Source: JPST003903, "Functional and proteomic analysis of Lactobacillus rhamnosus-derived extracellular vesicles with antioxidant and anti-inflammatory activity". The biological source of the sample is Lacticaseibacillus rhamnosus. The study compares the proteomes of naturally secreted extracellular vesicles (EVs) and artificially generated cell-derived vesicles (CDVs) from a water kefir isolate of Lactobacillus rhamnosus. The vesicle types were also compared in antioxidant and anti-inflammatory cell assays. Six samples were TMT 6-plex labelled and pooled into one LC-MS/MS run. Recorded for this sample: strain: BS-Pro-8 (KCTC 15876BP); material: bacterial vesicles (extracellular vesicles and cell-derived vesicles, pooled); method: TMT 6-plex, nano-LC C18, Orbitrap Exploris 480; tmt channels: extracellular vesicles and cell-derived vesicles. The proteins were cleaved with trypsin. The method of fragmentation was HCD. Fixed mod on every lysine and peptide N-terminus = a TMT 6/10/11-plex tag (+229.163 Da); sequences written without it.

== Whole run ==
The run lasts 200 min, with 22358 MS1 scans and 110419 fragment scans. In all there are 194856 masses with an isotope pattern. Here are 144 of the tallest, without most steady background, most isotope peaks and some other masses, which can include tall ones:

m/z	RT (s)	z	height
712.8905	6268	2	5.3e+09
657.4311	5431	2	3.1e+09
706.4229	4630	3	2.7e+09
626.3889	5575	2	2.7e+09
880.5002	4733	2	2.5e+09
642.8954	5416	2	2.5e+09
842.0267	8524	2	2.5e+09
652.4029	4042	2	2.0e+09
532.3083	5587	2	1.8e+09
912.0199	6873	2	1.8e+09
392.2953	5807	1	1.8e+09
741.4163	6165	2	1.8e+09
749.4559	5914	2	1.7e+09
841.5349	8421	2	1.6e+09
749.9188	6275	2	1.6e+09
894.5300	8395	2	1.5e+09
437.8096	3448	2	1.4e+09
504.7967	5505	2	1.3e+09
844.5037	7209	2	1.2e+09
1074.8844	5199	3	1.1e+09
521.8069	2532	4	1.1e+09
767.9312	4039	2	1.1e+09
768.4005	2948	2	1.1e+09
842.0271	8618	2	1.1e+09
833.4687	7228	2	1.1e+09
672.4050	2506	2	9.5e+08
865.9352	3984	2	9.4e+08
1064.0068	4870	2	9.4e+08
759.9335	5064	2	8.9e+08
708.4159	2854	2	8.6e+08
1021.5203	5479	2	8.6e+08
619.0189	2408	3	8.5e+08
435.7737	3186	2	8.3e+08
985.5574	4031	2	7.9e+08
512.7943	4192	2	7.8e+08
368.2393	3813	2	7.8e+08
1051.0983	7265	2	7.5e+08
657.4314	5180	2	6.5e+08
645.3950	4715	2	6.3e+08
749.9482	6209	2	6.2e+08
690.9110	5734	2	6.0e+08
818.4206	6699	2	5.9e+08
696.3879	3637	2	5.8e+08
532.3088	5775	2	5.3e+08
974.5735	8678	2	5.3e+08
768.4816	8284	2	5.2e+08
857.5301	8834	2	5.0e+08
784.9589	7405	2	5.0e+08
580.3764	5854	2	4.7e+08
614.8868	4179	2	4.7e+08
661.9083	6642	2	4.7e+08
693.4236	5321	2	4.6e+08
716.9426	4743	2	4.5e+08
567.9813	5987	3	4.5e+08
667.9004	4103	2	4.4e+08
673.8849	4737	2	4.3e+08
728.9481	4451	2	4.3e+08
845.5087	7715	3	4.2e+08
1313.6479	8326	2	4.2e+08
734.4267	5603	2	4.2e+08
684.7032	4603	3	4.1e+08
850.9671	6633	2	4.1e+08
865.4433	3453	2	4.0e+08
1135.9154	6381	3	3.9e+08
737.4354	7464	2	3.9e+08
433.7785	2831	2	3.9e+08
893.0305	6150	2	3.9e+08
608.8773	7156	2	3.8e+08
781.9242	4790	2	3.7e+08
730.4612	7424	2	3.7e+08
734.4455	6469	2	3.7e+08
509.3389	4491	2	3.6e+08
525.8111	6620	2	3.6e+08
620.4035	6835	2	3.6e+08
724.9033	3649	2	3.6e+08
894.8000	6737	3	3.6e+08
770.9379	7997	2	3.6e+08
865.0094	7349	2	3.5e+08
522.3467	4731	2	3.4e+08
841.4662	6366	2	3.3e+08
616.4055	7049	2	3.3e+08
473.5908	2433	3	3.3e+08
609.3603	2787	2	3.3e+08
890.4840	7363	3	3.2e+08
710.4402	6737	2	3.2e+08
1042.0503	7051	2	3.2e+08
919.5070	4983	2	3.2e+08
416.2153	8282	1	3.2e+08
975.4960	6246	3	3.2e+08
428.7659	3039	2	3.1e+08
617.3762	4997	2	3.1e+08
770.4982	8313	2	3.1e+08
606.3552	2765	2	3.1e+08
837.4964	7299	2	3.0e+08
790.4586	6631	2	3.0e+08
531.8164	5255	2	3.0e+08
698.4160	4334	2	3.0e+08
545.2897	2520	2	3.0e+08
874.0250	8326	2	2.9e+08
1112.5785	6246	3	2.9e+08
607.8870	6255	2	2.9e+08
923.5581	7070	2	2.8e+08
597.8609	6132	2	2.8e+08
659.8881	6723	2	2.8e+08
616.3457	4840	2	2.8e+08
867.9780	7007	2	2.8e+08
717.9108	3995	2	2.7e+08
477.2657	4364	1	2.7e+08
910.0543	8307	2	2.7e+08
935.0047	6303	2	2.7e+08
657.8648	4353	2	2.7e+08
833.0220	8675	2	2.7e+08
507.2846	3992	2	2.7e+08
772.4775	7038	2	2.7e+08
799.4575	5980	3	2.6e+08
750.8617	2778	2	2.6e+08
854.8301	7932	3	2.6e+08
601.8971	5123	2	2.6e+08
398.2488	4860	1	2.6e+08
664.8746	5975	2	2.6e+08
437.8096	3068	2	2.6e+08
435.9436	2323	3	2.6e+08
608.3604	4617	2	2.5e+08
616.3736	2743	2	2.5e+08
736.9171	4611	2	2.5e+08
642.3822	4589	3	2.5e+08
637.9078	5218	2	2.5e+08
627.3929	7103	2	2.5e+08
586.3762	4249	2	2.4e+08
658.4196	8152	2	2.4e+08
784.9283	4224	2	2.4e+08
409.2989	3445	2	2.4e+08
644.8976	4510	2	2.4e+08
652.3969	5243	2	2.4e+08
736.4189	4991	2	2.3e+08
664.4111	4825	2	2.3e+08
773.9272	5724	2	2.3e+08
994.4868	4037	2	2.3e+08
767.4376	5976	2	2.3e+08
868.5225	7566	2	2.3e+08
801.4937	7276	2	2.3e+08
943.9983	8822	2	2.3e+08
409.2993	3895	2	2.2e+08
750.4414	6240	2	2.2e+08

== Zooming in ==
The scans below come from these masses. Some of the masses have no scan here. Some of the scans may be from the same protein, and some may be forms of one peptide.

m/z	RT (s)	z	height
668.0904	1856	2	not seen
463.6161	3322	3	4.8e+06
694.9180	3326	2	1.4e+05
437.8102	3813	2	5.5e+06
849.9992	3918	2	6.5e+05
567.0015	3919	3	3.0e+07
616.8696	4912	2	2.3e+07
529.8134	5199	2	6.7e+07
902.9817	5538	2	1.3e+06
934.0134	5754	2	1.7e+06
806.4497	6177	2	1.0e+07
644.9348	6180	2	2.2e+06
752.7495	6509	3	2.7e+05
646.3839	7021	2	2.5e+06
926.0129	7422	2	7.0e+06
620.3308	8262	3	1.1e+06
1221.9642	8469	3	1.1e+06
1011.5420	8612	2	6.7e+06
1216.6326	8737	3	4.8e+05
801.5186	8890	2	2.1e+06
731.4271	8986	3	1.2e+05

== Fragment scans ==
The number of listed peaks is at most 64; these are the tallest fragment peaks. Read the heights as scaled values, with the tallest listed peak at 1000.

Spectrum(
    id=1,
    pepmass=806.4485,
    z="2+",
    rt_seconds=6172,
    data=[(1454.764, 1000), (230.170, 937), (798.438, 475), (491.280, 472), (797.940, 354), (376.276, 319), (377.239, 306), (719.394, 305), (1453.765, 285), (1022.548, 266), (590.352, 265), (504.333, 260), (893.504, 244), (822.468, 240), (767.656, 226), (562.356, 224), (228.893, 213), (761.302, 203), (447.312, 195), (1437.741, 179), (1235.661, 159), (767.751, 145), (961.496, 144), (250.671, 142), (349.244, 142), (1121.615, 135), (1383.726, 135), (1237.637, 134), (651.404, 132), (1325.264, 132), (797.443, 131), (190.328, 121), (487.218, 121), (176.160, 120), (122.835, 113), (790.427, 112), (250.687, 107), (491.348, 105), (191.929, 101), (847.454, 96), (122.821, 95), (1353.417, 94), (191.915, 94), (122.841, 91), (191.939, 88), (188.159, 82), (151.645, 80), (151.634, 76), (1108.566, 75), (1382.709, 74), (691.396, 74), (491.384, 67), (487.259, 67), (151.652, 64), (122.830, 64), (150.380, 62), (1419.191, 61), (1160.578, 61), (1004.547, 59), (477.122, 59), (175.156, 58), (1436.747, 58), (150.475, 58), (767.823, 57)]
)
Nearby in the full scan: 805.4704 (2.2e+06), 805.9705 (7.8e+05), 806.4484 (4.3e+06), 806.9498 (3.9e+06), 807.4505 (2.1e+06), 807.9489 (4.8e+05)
Interpretation: FNVEAGNFGAK (0.99)
Annotation:
- 230.170: tag ion
- 349.244: a1
- 376.276: y1
- 377.239: b1
- 447.312: y2
- 491.280: b2
- 504.333: y3
- 562.356: a3
- 590.352: b3
- 651.404: y4
- 691.396: a4
- 719.394: b4
- 790.427: b5
- 797.443: p-H2O 2+
- 797.940: p-NH3 2+
- 798.438: p-NH3 2+ iso1
- 822.468: y6
- 847.454: b6
- 893.504: y7
- 961.496: b7
- 1004.547: y8-H2O
- 1022.548: y8
- 1108.566: b8
- 1121.615: y9
- 1235.661: y10

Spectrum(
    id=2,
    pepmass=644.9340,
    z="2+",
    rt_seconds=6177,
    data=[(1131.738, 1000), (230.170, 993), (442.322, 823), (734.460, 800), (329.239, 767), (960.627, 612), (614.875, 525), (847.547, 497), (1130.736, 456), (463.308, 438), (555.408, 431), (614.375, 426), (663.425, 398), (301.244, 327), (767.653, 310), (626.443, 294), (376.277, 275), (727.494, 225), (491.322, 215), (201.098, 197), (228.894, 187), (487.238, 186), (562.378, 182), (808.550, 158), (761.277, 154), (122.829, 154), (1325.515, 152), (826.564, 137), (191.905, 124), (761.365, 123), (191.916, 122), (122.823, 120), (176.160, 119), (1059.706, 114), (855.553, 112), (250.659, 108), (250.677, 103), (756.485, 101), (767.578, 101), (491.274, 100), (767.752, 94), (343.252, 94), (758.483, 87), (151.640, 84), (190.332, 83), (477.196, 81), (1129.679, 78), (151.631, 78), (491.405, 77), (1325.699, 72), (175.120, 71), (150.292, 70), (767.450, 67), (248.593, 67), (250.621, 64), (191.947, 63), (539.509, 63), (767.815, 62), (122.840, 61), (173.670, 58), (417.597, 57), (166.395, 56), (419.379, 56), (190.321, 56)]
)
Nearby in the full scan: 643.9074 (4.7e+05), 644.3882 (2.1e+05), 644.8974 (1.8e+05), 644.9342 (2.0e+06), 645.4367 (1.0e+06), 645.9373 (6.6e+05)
Interpretation: VLIATVSK (0.99)
Annotation:
- 230.170: tag ion
- 301.244: a1
- 329.239: b1
- 376.277: y1
- 442.322: b2
- 463.308: y2
- 555.408: b3
- 562.378: y3
- 626.443: b4
- 663.425: y4
- 727.494: b5
- 734.460: y5
- 808.550: b6-H2O
- 826.564: b6
- 847.547: y6
- 960.627: y7

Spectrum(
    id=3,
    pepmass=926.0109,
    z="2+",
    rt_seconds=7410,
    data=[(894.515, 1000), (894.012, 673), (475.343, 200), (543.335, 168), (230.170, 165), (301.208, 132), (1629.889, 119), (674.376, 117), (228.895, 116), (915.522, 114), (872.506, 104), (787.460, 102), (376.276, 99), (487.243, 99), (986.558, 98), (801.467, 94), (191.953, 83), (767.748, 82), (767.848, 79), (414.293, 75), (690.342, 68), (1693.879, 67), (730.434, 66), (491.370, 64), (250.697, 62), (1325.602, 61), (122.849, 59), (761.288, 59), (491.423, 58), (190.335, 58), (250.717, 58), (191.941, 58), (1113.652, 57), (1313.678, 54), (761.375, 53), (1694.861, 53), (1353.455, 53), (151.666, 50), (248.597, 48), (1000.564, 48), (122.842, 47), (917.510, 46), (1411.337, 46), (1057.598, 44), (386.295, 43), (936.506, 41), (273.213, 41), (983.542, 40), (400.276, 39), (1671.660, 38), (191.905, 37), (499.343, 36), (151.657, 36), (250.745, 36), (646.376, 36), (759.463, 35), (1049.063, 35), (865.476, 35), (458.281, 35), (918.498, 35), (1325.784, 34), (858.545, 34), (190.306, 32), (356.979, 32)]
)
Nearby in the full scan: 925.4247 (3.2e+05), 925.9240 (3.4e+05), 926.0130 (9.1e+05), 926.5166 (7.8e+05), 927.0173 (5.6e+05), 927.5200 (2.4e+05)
Interpretation: AIEMLQAAGM[Oxidation]DVK (0.99)
Annotation:
- 230.170: tag ion
- 273.213: a1
- 301.208: b1
- 376.276: y1
- 386.295: a2
- 414.293: b2
- 475.343: y2
- 543.335: b3
- 674.376: b4
- 730.434: y5-CH4SO
- 759.463: a5
- 787.460: b5
- 801.467: y6-CH4SO
- 865.476: y6
- 872.506: y7-CH4SO
- 894.012: p-CH4SO 2+
- 894.515: p-CH4SO 2+ iso1
- 915.522: b6
- 918.498: y7-H2O
- 936.506: y7
- 986.558: b7
- 1000.564: y8-CH4SO
- 1057.598: b8
- 1113.652: y9-CH4SO

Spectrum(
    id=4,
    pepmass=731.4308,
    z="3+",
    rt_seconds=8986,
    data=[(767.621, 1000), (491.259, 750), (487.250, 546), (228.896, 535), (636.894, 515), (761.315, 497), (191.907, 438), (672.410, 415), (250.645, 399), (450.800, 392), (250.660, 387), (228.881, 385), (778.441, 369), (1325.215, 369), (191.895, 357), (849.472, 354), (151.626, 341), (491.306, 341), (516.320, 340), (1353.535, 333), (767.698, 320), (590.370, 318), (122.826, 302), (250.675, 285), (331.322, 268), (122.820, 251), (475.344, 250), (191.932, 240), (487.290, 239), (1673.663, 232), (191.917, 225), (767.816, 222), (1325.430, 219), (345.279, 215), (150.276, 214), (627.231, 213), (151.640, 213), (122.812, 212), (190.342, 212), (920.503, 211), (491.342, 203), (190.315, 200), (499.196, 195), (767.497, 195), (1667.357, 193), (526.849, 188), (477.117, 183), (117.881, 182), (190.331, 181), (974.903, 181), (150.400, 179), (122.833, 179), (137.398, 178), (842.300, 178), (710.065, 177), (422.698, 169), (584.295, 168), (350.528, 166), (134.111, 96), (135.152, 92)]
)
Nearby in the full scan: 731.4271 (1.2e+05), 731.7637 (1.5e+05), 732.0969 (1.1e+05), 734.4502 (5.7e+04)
Interpretation: KAIEMLQAAGMDVK (0.99)
Annotation:
- 450.800: b4 2+
- 475.344: y2
- 516.320: b5 2+
- 590.370: y3
- 636.894: b7 2+
- 672.410: b8 2+
- 778.441: y5
- 849.472: y6
- 920.503: y7

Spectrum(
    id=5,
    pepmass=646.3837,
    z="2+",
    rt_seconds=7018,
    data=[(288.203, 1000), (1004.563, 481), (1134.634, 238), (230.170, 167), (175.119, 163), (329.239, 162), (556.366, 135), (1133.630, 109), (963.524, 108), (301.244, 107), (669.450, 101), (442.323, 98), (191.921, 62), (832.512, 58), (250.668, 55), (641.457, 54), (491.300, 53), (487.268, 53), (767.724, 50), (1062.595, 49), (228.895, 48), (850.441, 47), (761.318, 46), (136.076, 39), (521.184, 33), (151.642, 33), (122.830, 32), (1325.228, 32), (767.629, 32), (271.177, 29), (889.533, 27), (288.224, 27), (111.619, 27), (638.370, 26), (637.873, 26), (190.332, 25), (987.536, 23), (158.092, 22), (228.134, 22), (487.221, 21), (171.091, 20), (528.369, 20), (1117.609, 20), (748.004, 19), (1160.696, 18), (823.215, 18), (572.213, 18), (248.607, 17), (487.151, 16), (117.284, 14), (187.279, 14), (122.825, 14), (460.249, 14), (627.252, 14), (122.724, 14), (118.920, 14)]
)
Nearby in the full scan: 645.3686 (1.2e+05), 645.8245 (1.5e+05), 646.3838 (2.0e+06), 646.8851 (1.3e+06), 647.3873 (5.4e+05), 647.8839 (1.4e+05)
Interpretation: VLNIYGDLR (0.99)
Annotation:
- 136.076: imm(Y)
- 158.092: y1-NH3
- 175.119: y1
- 228.134: internal-LN
- 230.170: tag ion
- 271.177: y2-NH3
- 288.203: y2
- 301.244: a1
- 329.239: b1
- 442.323: b2
- 460.249: y4
- 528.369: a3
- 556.366: b3
- 637.873: p-NH3 2+
- 638.370: p-NH3 2+ iso1
- 641.457: a4
- 669.450: b4
- 832.512: b5
- 850.441: y7
- 889.533: b6
- 963.524: y8
- 987.536: b7-NH3
- 1004.563: b7

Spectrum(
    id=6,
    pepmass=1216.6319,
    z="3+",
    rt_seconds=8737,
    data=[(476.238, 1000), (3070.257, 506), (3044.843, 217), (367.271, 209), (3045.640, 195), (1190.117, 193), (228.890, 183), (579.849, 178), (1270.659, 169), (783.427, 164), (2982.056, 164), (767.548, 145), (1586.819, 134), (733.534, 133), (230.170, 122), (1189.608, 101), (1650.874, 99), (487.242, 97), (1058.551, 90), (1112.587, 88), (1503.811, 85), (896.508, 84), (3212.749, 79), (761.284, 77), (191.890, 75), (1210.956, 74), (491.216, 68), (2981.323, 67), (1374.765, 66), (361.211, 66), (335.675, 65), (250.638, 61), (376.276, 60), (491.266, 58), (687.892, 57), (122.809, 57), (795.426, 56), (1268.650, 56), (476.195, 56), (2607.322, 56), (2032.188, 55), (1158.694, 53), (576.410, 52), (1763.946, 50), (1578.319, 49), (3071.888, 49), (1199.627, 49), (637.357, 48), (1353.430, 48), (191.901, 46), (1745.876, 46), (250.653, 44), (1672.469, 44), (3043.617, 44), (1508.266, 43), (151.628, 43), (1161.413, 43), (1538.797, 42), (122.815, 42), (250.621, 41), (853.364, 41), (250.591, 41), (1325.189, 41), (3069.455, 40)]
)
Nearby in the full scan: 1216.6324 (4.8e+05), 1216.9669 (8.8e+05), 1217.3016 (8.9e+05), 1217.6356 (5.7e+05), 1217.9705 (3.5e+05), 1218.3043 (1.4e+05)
Interpretation: MDPPILTDSAPEGTTELFETDYFDKK (0.99)
Annotation:
- 230.170: tag ion
- 361.211: b1
- 367.271: y2 2+
- 376.276: y1
- 476.238: b2
- 579.849: y5 2+
- 637.357: y6 2+
- 687.892: y7 2+
- 733.534: y2
- 783.427: b5
- 896.508: b6
- 1112.587: b8
- 1158.694: y5
- 1189.608: y16 2+
- 1190.117: y16 2+ iso1
- 1199.627: b9
- 1210.956: p-NH3 3+
- 1268.650: y18 2+
- 1270.659: b10
- 1374.765: y7
- 1503.811: y8
- 1578.319: y24-NH3 2+
- 1586.819: y24 2+
- 1650.874: y9
- 1763.946: y10

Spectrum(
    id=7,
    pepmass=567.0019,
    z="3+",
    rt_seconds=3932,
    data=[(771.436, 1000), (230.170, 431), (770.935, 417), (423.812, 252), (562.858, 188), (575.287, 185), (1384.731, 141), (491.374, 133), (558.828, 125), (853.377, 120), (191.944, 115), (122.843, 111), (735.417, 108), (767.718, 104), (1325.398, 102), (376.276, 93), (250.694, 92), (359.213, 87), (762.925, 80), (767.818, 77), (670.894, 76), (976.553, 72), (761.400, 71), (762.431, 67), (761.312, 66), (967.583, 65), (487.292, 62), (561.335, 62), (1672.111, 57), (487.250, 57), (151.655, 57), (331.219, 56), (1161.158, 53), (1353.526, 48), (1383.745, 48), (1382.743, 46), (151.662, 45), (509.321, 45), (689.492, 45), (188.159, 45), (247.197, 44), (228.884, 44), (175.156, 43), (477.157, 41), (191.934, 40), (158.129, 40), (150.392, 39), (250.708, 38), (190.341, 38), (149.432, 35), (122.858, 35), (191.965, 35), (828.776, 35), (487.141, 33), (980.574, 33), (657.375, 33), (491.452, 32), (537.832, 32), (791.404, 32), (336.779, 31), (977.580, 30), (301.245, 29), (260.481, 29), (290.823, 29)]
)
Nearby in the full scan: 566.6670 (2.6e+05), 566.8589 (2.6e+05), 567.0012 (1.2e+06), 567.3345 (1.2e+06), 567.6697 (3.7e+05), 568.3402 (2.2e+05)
Interpretation: ETDYDKLK (0.30)
Annotation:
- 230.170: tag ion
- 331.219: a1
- 359.213: b1
- 376.276: y1
- 423.812: y3 2+
- 562.858: y5 2+
- 575.287: b3
- 670.894: y7 2+
- 853.377: b5

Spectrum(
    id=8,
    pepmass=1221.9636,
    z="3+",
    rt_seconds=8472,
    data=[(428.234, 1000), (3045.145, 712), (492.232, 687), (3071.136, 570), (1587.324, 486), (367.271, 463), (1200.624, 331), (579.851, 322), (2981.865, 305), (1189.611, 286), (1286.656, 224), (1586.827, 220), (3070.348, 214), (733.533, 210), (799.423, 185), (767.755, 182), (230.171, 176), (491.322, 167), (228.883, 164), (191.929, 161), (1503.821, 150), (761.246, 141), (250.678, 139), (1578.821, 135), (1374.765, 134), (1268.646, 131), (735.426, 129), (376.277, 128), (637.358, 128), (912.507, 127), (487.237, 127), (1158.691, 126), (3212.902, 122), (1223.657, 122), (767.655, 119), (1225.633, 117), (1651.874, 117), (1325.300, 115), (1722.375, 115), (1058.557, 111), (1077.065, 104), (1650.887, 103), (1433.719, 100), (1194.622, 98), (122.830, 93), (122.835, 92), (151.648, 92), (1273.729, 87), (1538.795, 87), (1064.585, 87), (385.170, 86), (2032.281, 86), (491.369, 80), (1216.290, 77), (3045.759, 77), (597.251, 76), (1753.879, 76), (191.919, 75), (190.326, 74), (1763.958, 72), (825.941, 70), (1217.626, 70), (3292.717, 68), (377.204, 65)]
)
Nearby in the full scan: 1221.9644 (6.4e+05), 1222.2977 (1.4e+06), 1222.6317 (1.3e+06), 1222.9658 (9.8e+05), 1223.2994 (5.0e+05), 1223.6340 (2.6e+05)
Against scan 6, this peptide measures about 16.00 Da heavier. Recurring here: scan 6's y6 2+, y7, y8, y9, y10, y16 2+, y18 2+ and y24 2+. Shifted by that mass: that scan's b1 to 377.204, b2 to 492.232, b5 to 799.423, b6 to 912.507, b10 to 1286.656.
Interpretation: M[Oxidation]DPPILTDSAPEGTTELFETDYFDKK (0.99)
Annotation:
- 230.171: tag ion
- 367.271: y2 2+
- 376.277: y1
- 377.204: b1
- 385.170: internal-SAPE
- 428.234: b2-CH4SO
- 492.232: b2
- 579.851: y5 2+
- 637.358: y6 2+
- 733.533: y2
- 735.426: b5-CH4SO
- 799.423: b5
- 825.941: y9 2+
- 912.507: b6
- 1064.585: b8-CH4SO
- 1158.691: y5
- 1189.611: y16 2+
- 1200.624: p-CH4SO 3+
- 1216.290: p-NH3 3+
- 1268.646: y18 2+
- 1273.729: y6
- 1286.656: b10
- 1374.765: y7
- 1503.821: y8
- 1586.827: y24 2+
- 1587.324: y24 2+ iso1
- 1650.887: y9
- 1763.958: y10

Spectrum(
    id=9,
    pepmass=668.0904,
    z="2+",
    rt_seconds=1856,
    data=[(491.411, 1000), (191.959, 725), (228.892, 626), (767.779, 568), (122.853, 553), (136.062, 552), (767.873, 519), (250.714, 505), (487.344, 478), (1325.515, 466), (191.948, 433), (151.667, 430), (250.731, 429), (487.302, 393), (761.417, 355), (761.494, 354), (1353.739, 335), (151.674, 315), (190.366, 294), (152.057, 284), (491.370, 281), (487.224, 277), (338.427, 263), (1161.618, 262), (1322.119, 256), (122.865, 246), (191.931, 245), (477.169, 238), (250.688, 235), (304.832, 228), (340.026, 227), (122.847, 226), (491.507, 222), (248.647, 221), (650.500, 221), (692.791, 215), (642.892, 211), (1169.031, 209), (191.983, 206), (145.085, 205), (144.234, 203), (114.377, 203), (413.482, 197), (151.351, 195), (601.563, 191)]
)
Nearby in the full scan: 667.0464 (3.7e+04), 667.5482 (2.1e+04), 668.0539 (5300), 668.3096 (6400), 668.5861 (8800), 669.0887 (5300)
Interpretation: unknown

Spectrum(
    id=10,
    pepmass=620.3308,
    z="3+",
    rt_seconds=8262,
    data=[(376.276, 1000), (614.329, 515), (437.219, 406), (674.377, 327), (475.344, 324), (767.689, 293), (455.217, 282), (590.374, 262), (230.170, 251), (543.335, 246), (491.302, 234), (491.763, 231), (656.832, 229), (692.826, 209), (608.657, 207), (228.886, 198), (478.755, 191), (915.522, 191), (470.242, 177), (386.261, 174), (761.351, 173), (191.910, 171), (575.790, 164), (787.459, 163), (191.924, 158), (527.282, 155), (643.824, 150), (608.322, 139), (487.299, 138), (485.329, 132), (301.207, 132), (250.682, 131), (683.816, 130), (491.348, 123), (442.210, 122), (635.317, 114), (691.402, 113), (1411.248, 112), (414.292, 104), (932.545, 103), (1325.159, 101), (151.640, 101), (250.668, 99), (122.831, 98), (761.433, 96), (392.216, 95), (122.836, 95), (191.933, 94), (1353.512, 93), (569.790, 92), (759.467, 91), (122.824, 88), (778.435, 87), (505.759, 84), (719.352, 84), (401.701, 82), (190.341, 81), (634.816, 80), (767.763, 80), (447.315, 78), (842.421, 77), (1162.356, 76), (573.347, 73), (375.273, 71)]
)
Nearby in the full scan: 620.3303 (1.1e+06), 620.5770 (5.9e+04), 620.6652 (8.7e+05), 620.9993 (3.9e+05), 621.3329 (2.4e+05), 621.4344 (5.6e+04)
Relative to scan 3, the neutral mass is about 7.96 Da heavier. The peaks in common include scan 3's b1, b2, b3, b4, b5, b6, y1 and y2.
Interpretation: AIEMLQAAGMDVK with an aluminium ion in place of three protons (+23.958 Da) (unlocalised) (0.90)
Annotation:
- 230.170: tag ion
- 301.207: b1
- 376.276: y1
- 401.701: y5 2+
- 414.292: b2
- 437.219: y6 2+
- 475.344: y2
- 543.335: b3
- 614.329: y3
- 674.377: b4
- 759.467: a5
- 787.459: b5
- 915.522: b6

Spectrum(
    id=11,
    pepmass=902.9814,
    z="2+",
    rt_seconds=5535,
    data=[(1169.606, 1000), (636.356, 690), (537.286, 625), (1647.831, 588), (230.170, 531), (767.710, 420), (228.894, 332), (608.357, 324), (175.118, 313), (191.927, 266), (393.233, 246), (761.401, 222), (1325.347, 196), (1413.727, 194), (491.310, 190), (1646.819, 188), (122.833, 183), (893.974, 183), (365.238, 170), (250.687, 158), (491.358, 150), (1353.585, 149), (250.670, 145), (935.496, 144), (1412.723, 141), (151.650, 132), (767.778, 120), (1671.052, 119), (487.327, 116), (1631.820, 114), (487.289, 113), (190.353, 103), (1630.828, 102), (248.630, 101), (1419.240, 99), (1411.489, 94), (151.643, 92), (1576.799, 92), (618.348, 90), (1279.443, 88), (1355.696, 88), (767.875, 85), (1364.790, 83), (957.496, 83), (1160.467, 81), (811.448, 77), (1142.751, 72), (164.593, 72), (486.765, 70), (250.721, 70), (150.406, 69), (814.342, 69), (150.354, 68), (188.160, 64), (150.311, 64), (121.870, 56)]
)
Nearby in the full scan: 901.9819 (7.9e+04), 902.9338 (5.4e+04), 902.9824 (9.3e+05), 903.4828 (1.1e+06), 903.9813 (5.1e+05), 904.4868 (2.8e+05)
Interpretation: YGSVPHSGFGLGLER (0.99)
Annotation:
- 175.118: y1
- 230.170: tag ion
- 365.238: a1
- 393.233: b1
- 537.286: b3
- 608.357: a4
- 618.348: b4-H2O
- 636.356: b4
- 893.974: p-H2O 2+
- 935.496: y9
- 957.496: b7
- 1169.606: y11
- 1355.696: y13
- 1412.723: y14
- 1413.727: y14 iso1
- 1630.828: b14
- 1631.820: b14 iso1

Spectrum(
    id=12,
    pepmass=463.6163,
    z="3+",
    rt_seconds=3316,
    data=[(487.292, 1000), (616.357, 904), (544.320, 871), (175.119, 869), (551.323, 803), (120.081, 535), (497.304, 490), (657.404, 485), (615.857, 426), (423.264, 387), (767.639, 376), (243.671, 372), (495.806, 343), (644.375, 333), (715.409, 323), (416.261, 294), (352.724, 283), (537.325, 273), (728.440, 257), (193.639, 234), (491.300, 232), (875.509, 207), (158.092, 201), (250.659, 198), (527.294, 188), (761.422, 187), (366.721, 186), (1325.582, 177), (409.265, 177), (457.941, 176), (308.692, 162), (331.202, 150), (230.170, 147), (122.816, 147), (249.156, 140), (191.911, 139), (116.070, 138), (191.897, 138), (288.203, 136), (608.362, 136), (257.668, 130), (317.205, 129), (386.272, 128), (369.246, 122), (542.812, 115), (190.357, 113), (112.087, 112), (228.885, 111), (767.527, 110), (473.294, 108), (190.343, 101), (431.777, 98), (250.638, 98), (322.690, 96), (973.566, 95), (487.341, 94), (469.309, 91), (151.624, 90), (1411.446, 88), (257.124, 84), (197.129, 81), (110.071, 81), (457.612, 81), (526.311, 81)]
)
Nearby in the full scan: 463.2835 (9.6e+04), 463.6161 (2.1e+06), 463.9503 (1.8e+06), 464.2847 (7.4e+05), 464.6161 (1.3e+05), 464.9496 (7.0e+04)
Interpretation: RQFAIQQIR (0.99)
Annotation:
- 112.087: imm(R-NH3)
- 120.081: imm(F)
- 158.092: y1-NH3
- 175.119: y1
- 193.639: b1 2+
- 230.170: tag ion
- 249.156: b2-NH3 2+
- 257.124: internal-QQ
- 257.668: b2 2+
- 288.203: y2
- 322.690: b3-NH3 2+
- 331.202: b3 2+
- 366.721: b4 2+
- 386.272: b1
- 416.261: y3
- 423.264: b5 2+
- 457.612: p-H2O 3+
- 457.941: p-NH3 3+
- 487.292: b6 2+
- 497.304: b2-NH3
- 526.311: y4-H2O
- 527.294: y4-NH3
- 542.812: b7-NH3 2+
- 544.320: y4
- 551.323: b7 2+
- 644.375: b3-NH3
- 657.404: y5
- 715.409: b4-NH3
- 728.440: y6
- 875.509: y7

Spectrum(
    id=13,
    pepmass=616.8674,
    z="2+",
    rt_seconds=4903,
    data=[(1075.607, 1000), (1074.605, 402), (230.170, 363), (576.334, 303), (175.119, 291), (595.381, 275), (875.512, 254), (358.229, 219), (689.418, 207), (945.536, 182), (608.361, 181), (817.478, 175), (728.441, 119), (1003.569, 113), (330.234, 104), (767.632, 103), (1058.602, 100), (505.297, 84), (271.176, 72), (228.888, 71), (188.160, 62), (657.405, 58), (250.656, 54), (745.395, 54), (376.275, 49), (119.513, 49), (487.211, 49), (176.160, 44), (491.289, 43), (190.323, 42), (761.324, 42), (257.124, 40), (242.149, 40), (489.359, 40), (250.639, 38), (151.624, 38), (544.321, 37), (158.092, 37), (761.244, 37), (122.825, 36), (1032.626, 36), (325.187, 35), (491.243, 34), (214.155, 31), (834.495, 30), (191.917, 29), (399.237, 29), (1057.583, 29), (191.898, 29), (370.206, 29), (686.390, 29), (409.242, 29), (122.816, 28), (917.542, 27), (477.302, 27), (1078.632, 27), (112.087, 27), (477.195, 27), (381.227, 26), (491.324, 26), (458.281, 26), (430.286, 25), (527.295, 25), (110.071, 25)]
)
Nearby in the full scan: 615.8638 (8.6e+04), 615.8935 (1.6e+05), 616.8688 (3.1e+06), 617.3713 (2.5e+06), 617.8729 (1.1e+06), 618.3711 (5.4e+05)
Compared with scan 12, the neutral mass is about 156.11 Da lighter. Recurring here: scan 12's y1, y4, y5, y6 and y7.
Interpretation: QFAIQQIR (0.99)
Annotation:
- 112.087: imm(R-NH3)
- 158.092: y1-NH3
- 175.119: y1
- 214.155: internal-IQ-CO
- 230.170: tag ion
- 242.149: internal-IQ
- 257.124: internal-QQ
- 271.176: y2-NH3
- 330.234: a1
- 358.229: b1
- 370.206: internal-IQQ
- 399.237: y3-NH3
- 477.302: a2
- 505.297: b2
- 527.295: y4-NH3
- 544.321: y4
- 576.334: b3
- 608.361: p-NH3 2+
- 657.405: y5
- 689.418: b4
- 728.441: y6
- 817.478: b5
- 875.512: y7
- 917.542: a6
- 945.536: b6

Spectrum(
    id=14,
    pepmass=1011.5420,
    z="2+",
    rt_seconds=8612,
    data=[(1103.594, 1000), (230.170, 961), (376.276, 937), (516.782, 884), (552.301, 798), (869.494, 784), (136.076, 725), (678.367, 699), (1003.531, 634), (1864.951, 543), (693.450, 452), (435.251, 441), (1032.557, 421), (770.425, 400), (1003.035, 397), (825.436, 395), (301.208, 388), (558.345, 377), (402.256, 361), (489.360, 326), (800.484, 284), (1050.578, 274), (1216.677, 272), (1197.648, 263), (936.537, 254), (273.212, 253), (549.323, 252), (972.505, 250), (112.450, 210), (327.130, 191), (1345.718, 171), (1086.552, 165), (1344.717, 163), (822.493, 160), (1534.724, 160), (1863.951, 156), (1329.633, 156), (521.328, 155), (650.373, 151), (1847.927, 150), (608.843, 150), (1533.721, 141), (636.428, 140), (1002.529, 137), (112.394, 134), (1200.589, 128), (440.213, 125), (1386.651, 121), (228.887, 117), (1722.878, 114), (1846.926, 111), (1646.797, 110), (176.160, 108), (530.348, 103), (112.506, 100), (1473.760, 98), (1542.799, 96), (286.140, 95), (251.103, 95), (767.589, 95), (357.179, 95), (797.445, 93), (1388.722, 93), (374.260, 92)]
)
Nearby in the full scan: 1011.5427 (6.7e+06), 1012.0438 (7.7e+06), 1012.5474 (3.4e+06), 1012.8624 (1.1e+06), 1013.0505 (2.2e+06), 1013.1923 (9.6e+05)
Interpretation: ATFEFFNNEGFIK (0.99)
Annotation:
- 230.170: tag ion
- 273.212: a1
- 301.208: b1
- 374.260: a2
- 376.276: y1
- 402.256: b2
- 489.360: y2
- 516.782: y7-H2O 2+
- 521.328: a3
- 549.323: b3
- 636.428: y3
- 650.373: a4
- 678.367: b4
- 693.450: y4
- 797.445: a5
- 822.493: y5
- 825.436: b5
- 936.537: y6
- 972.505: b6
- 1002.529: p-H2O 2+
- 1003.035: p-NH3 2+
- 1003.531: p-NH3 2+ iso1
- 1050.578: y7
- 1086.552: b7
- 1197.648: y8
- 1200.589: b8
- 1329.633: b9
- 1344.717: y9
- 1345.718: y9 iso1
- 1386.651: b10
- 1473.760: y10
- 1533.721: b11
- 1534.724: b11 iso1
- 1646.797: b12

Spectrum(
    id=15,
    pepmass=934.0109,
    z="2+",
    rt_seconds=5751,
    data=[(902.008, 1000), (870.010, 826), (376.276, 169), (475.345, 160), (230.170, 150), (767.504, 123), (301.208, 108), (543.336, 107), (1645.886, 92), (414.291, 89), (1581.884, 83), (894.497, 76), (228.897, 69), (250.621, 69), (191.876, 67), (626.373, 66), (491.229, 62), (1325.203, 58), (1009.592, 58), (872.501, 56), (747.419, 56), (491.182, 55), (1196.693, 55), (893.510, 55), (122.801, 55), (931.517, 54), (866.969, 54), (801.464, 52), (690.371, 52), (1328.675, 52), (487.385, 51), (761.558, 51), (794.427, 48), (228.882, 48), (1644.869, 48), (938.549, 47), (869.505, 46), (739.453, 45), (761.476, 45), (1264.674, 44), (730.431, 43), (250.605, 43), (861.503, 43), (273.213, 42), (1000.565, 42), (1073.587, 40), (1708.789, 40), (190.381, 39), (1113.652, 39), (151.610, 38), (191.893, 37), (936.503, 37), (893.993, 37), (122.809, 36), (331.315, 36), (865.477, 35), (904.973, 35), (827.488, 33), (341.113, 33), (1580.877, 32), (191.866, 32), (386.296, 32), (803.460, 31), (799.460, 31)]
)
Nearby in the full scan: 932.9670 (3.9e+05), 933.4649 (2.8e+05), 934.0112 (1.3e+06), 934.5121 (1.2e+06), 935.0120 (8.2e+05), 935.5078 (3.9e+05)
Compared with scan 3, this peptide measures about 16.00 Da heavier. Shared peaks include that scan's b1, b2, b3, y1, y2 and y7. Shifted by that mass: scan 3's b4 to 690.371, b5 to 803.460, b6 to 931.517, b8 to 1073.587.
Interpretation: AIEM[Oxidation]LQAAGM[Oxidation]DVK (0.99)
Annotation:
- 230.170: tag ion
- 273.213: a1
- 301.208: b1
- 376.276: y1
- 386.296: a2
- 414.291: b2
- 475.345: y2
- 543.336: b3
- 626.373: b4-CH4SO
- 690.371: b4
- 730.431: y5-CH4SO
- 739.453: b5-CH4SO
- 794.427: y5
- 801.464: y6-CH4SO
- 803.460: b5
- 872.501: y7-CH4SO
- 902.008: p-CH4SO 2+
- 931.517: b6
- 936.503: y7
- 938.549: b7-CH4SO
- 1000.565: y8-CH4SO
- 1009.592: b8-CH4SO
- 1073.587: b8
- 1113.652: y9-CH4SO
- 1328.675: b11-CH4SO

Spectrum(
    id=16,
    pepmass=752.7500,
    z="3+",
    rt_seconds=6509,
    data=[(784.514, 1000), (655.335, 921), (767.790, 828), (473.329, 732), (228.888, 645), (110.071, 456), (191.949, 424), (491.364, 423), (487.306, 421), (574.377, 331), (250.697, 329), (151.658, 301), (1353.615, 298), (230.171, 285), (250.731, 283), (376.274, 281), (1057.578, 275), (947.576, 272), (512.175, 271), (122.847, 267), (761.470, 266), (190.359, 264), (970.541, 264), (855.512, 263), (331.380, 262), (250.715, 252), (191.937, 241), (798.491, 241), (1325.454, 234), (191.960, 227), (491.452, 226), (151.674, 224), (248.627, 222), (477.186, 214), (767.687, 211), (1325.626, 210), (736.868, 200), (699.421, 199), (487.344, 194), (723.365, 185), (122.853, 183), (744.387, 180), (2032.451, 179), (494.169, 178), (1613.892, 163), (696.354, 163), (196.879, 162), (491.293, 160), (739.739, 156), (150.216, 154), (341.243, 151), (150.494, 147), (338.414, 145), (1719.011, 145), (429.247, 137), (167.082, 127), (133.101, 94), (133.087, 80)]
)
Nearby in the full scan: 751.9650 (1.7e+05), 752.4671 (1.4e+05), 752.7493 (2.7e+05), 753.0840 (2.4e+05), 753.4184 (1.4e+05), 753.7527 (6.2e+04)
Interpretation: NIELVGDSHDYPITPK (0.99)
Annotation:
- 110.071: imm(H)
- 230.171: tag ion
- 376.274: y1
- 473.329: y2
- 574.377: y3
- 655.335: b10 2+
- 699.421: b4
- 736.868: b11 2+
- 784.514: y5
- 798.491: b5
- 855.512: b6
- 947.576: y6
- 970.541: b7
- 1057.578: b8

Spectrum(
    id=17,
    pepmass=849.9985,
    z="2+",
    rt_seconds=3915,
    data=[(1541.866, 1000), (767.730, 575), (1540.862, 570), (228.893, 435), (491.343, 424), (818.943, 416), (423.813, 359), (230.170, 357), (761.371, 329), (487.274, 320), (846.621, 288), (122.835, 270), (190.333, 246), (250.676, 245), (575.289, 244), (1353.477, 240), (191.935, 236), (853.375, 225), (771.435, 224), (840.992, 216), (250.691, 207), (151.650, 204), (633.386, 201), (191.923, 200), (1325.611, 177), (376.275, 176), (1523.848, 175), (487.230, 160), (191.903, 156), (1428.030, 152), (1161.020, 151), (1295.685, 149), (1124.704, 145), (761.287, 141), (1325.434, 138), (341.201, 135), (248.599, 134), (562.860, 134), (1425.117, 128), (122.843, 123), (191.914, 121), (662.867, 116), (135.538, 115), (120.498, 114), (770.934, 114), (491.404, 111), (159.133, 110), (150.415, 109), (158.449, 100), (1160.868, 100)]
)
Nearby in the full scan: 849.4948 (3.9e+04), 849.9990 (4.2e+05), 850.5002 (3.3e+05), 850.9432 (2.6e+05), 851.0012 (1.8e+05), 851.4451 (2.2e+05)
Interpretation: no confident match

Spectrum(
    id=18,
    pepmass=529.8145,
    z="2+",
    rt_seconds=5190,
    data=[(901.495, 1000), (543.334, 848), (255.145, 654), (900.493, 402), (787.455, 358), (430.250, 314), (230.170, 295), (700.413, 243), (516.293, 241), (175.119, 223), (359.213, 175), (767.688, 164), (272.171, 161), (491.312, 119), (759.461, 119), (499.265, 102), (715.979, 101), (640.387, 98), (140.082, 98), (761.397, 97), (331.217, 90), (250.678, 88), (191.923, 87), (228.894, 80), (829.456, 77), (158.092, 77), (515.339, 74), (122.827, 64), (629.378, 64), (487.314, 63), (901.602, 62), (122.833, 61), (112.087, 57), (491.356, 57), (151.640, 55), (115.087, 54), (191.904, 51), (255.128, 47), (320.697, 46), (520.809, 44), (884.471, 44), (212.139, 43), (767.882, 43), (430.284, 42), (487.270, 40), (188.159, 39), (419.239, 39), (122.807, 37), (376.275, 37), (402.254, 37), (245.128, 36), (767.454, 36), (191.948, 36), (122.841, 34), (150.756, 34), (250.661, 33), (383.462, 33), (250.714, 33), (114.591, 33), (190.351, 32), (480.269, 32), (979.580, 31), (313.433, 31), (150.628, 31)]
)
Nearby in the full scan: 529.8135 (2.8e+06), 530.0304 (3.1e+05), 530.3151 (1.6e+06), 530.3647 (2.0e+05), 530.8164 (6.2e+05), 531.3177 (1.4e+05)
Interpretation: EAIPFPR (0.99)
Annotation:
- 112.087: imm(R-NH3)
- 158.092: y1-NH3
- 175.119: y1
- 230.170: tag ion
- 245.128: internal-PF
- 255.145: y2-NH3
- 272.171: y2
- 331.217: a1
- 359.213: b1
- 402.254: a2
- 419.239: y3
- 430.250: b2
- 499.265: y4-NH3
- 515.339: a3
- 516.293: y4
- 520.809: p-H2O 2+
- 543.334: b3
- 629.378: y5
- 640.387: b4
- 700.413: y6
- 759.461: a5
- 787.455: b5

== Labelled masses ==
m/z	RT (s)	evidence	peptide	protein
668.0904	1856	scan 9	no label	-
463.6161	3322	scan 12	RQFAIQQIR	asnS
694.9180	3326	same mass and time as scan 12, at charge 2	RQFAIQQIR	asnS
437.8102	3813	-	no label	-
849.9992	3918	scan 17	no label	-
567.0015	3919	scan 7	ETDYDKLK (only a guess)	asnS, if the peptide is right
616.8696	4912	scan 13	QFAIQQIR	asnS
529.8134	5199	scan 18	EAIPFPR	asnS
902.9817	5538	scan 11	YGSVPHSGFGLGLER	asnS
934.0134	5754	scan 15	AIEM[Oxidation]LQAAGM[Oxidation]DVK	asnS
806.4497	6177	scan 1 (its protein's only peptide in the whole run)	FNVEAGNFGAK	UPF0397 protein BWR10_02110 (A0AAX0K514) (rests on one peptide)
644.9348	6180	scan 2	VLIATVSK	Alpha/beta hydrolase (A0A508YP14)
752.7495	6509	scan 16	NIELVGDSHDYPITPK	asnS
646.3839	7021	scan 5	VLNIYGDLR	Alpha/beta hydrolase (A0A508YP14)
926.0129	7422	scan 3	AIEMLQAAGM[Oxidation]DVK	asnS
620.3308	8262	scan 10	AIEMLQAAGMDVK and an aluminium ion in place of three protons (+23.958 Da), position not fixed by the fragments	asnS
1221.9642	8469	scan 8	M[Oxidation]DPPILTDSAPEGTTELFETDYFDKK	asnS
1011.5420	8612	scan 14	ATFEFFNNEGFIK	asnS
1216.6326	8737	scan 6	MDPPILTDSAPEGTTELFETDYFDKK	asnS
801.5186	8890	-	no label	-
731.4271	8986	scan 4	KAIEMLQAAGMDVK	asnS

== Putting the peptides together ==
- Scans 2 and 5: 2 peptides of Alpha/beta hydrolase (E6L36_11250, A0A508YP14). These scans cover residues 73-80 and 215-223 of its 281 residues.
- Scans 3, 4, 6, 8, 10, 11, 12, 13, 14, 15, 16 and 18: 9 peptides of Asparagine--tRNA ligase (asnS, A0A180CAK3). These scans cover residues 93-108, 127-135, 141-179, 284-297, 392-406 and 419-425 of its 432 residues. Scan 7 may belong here too.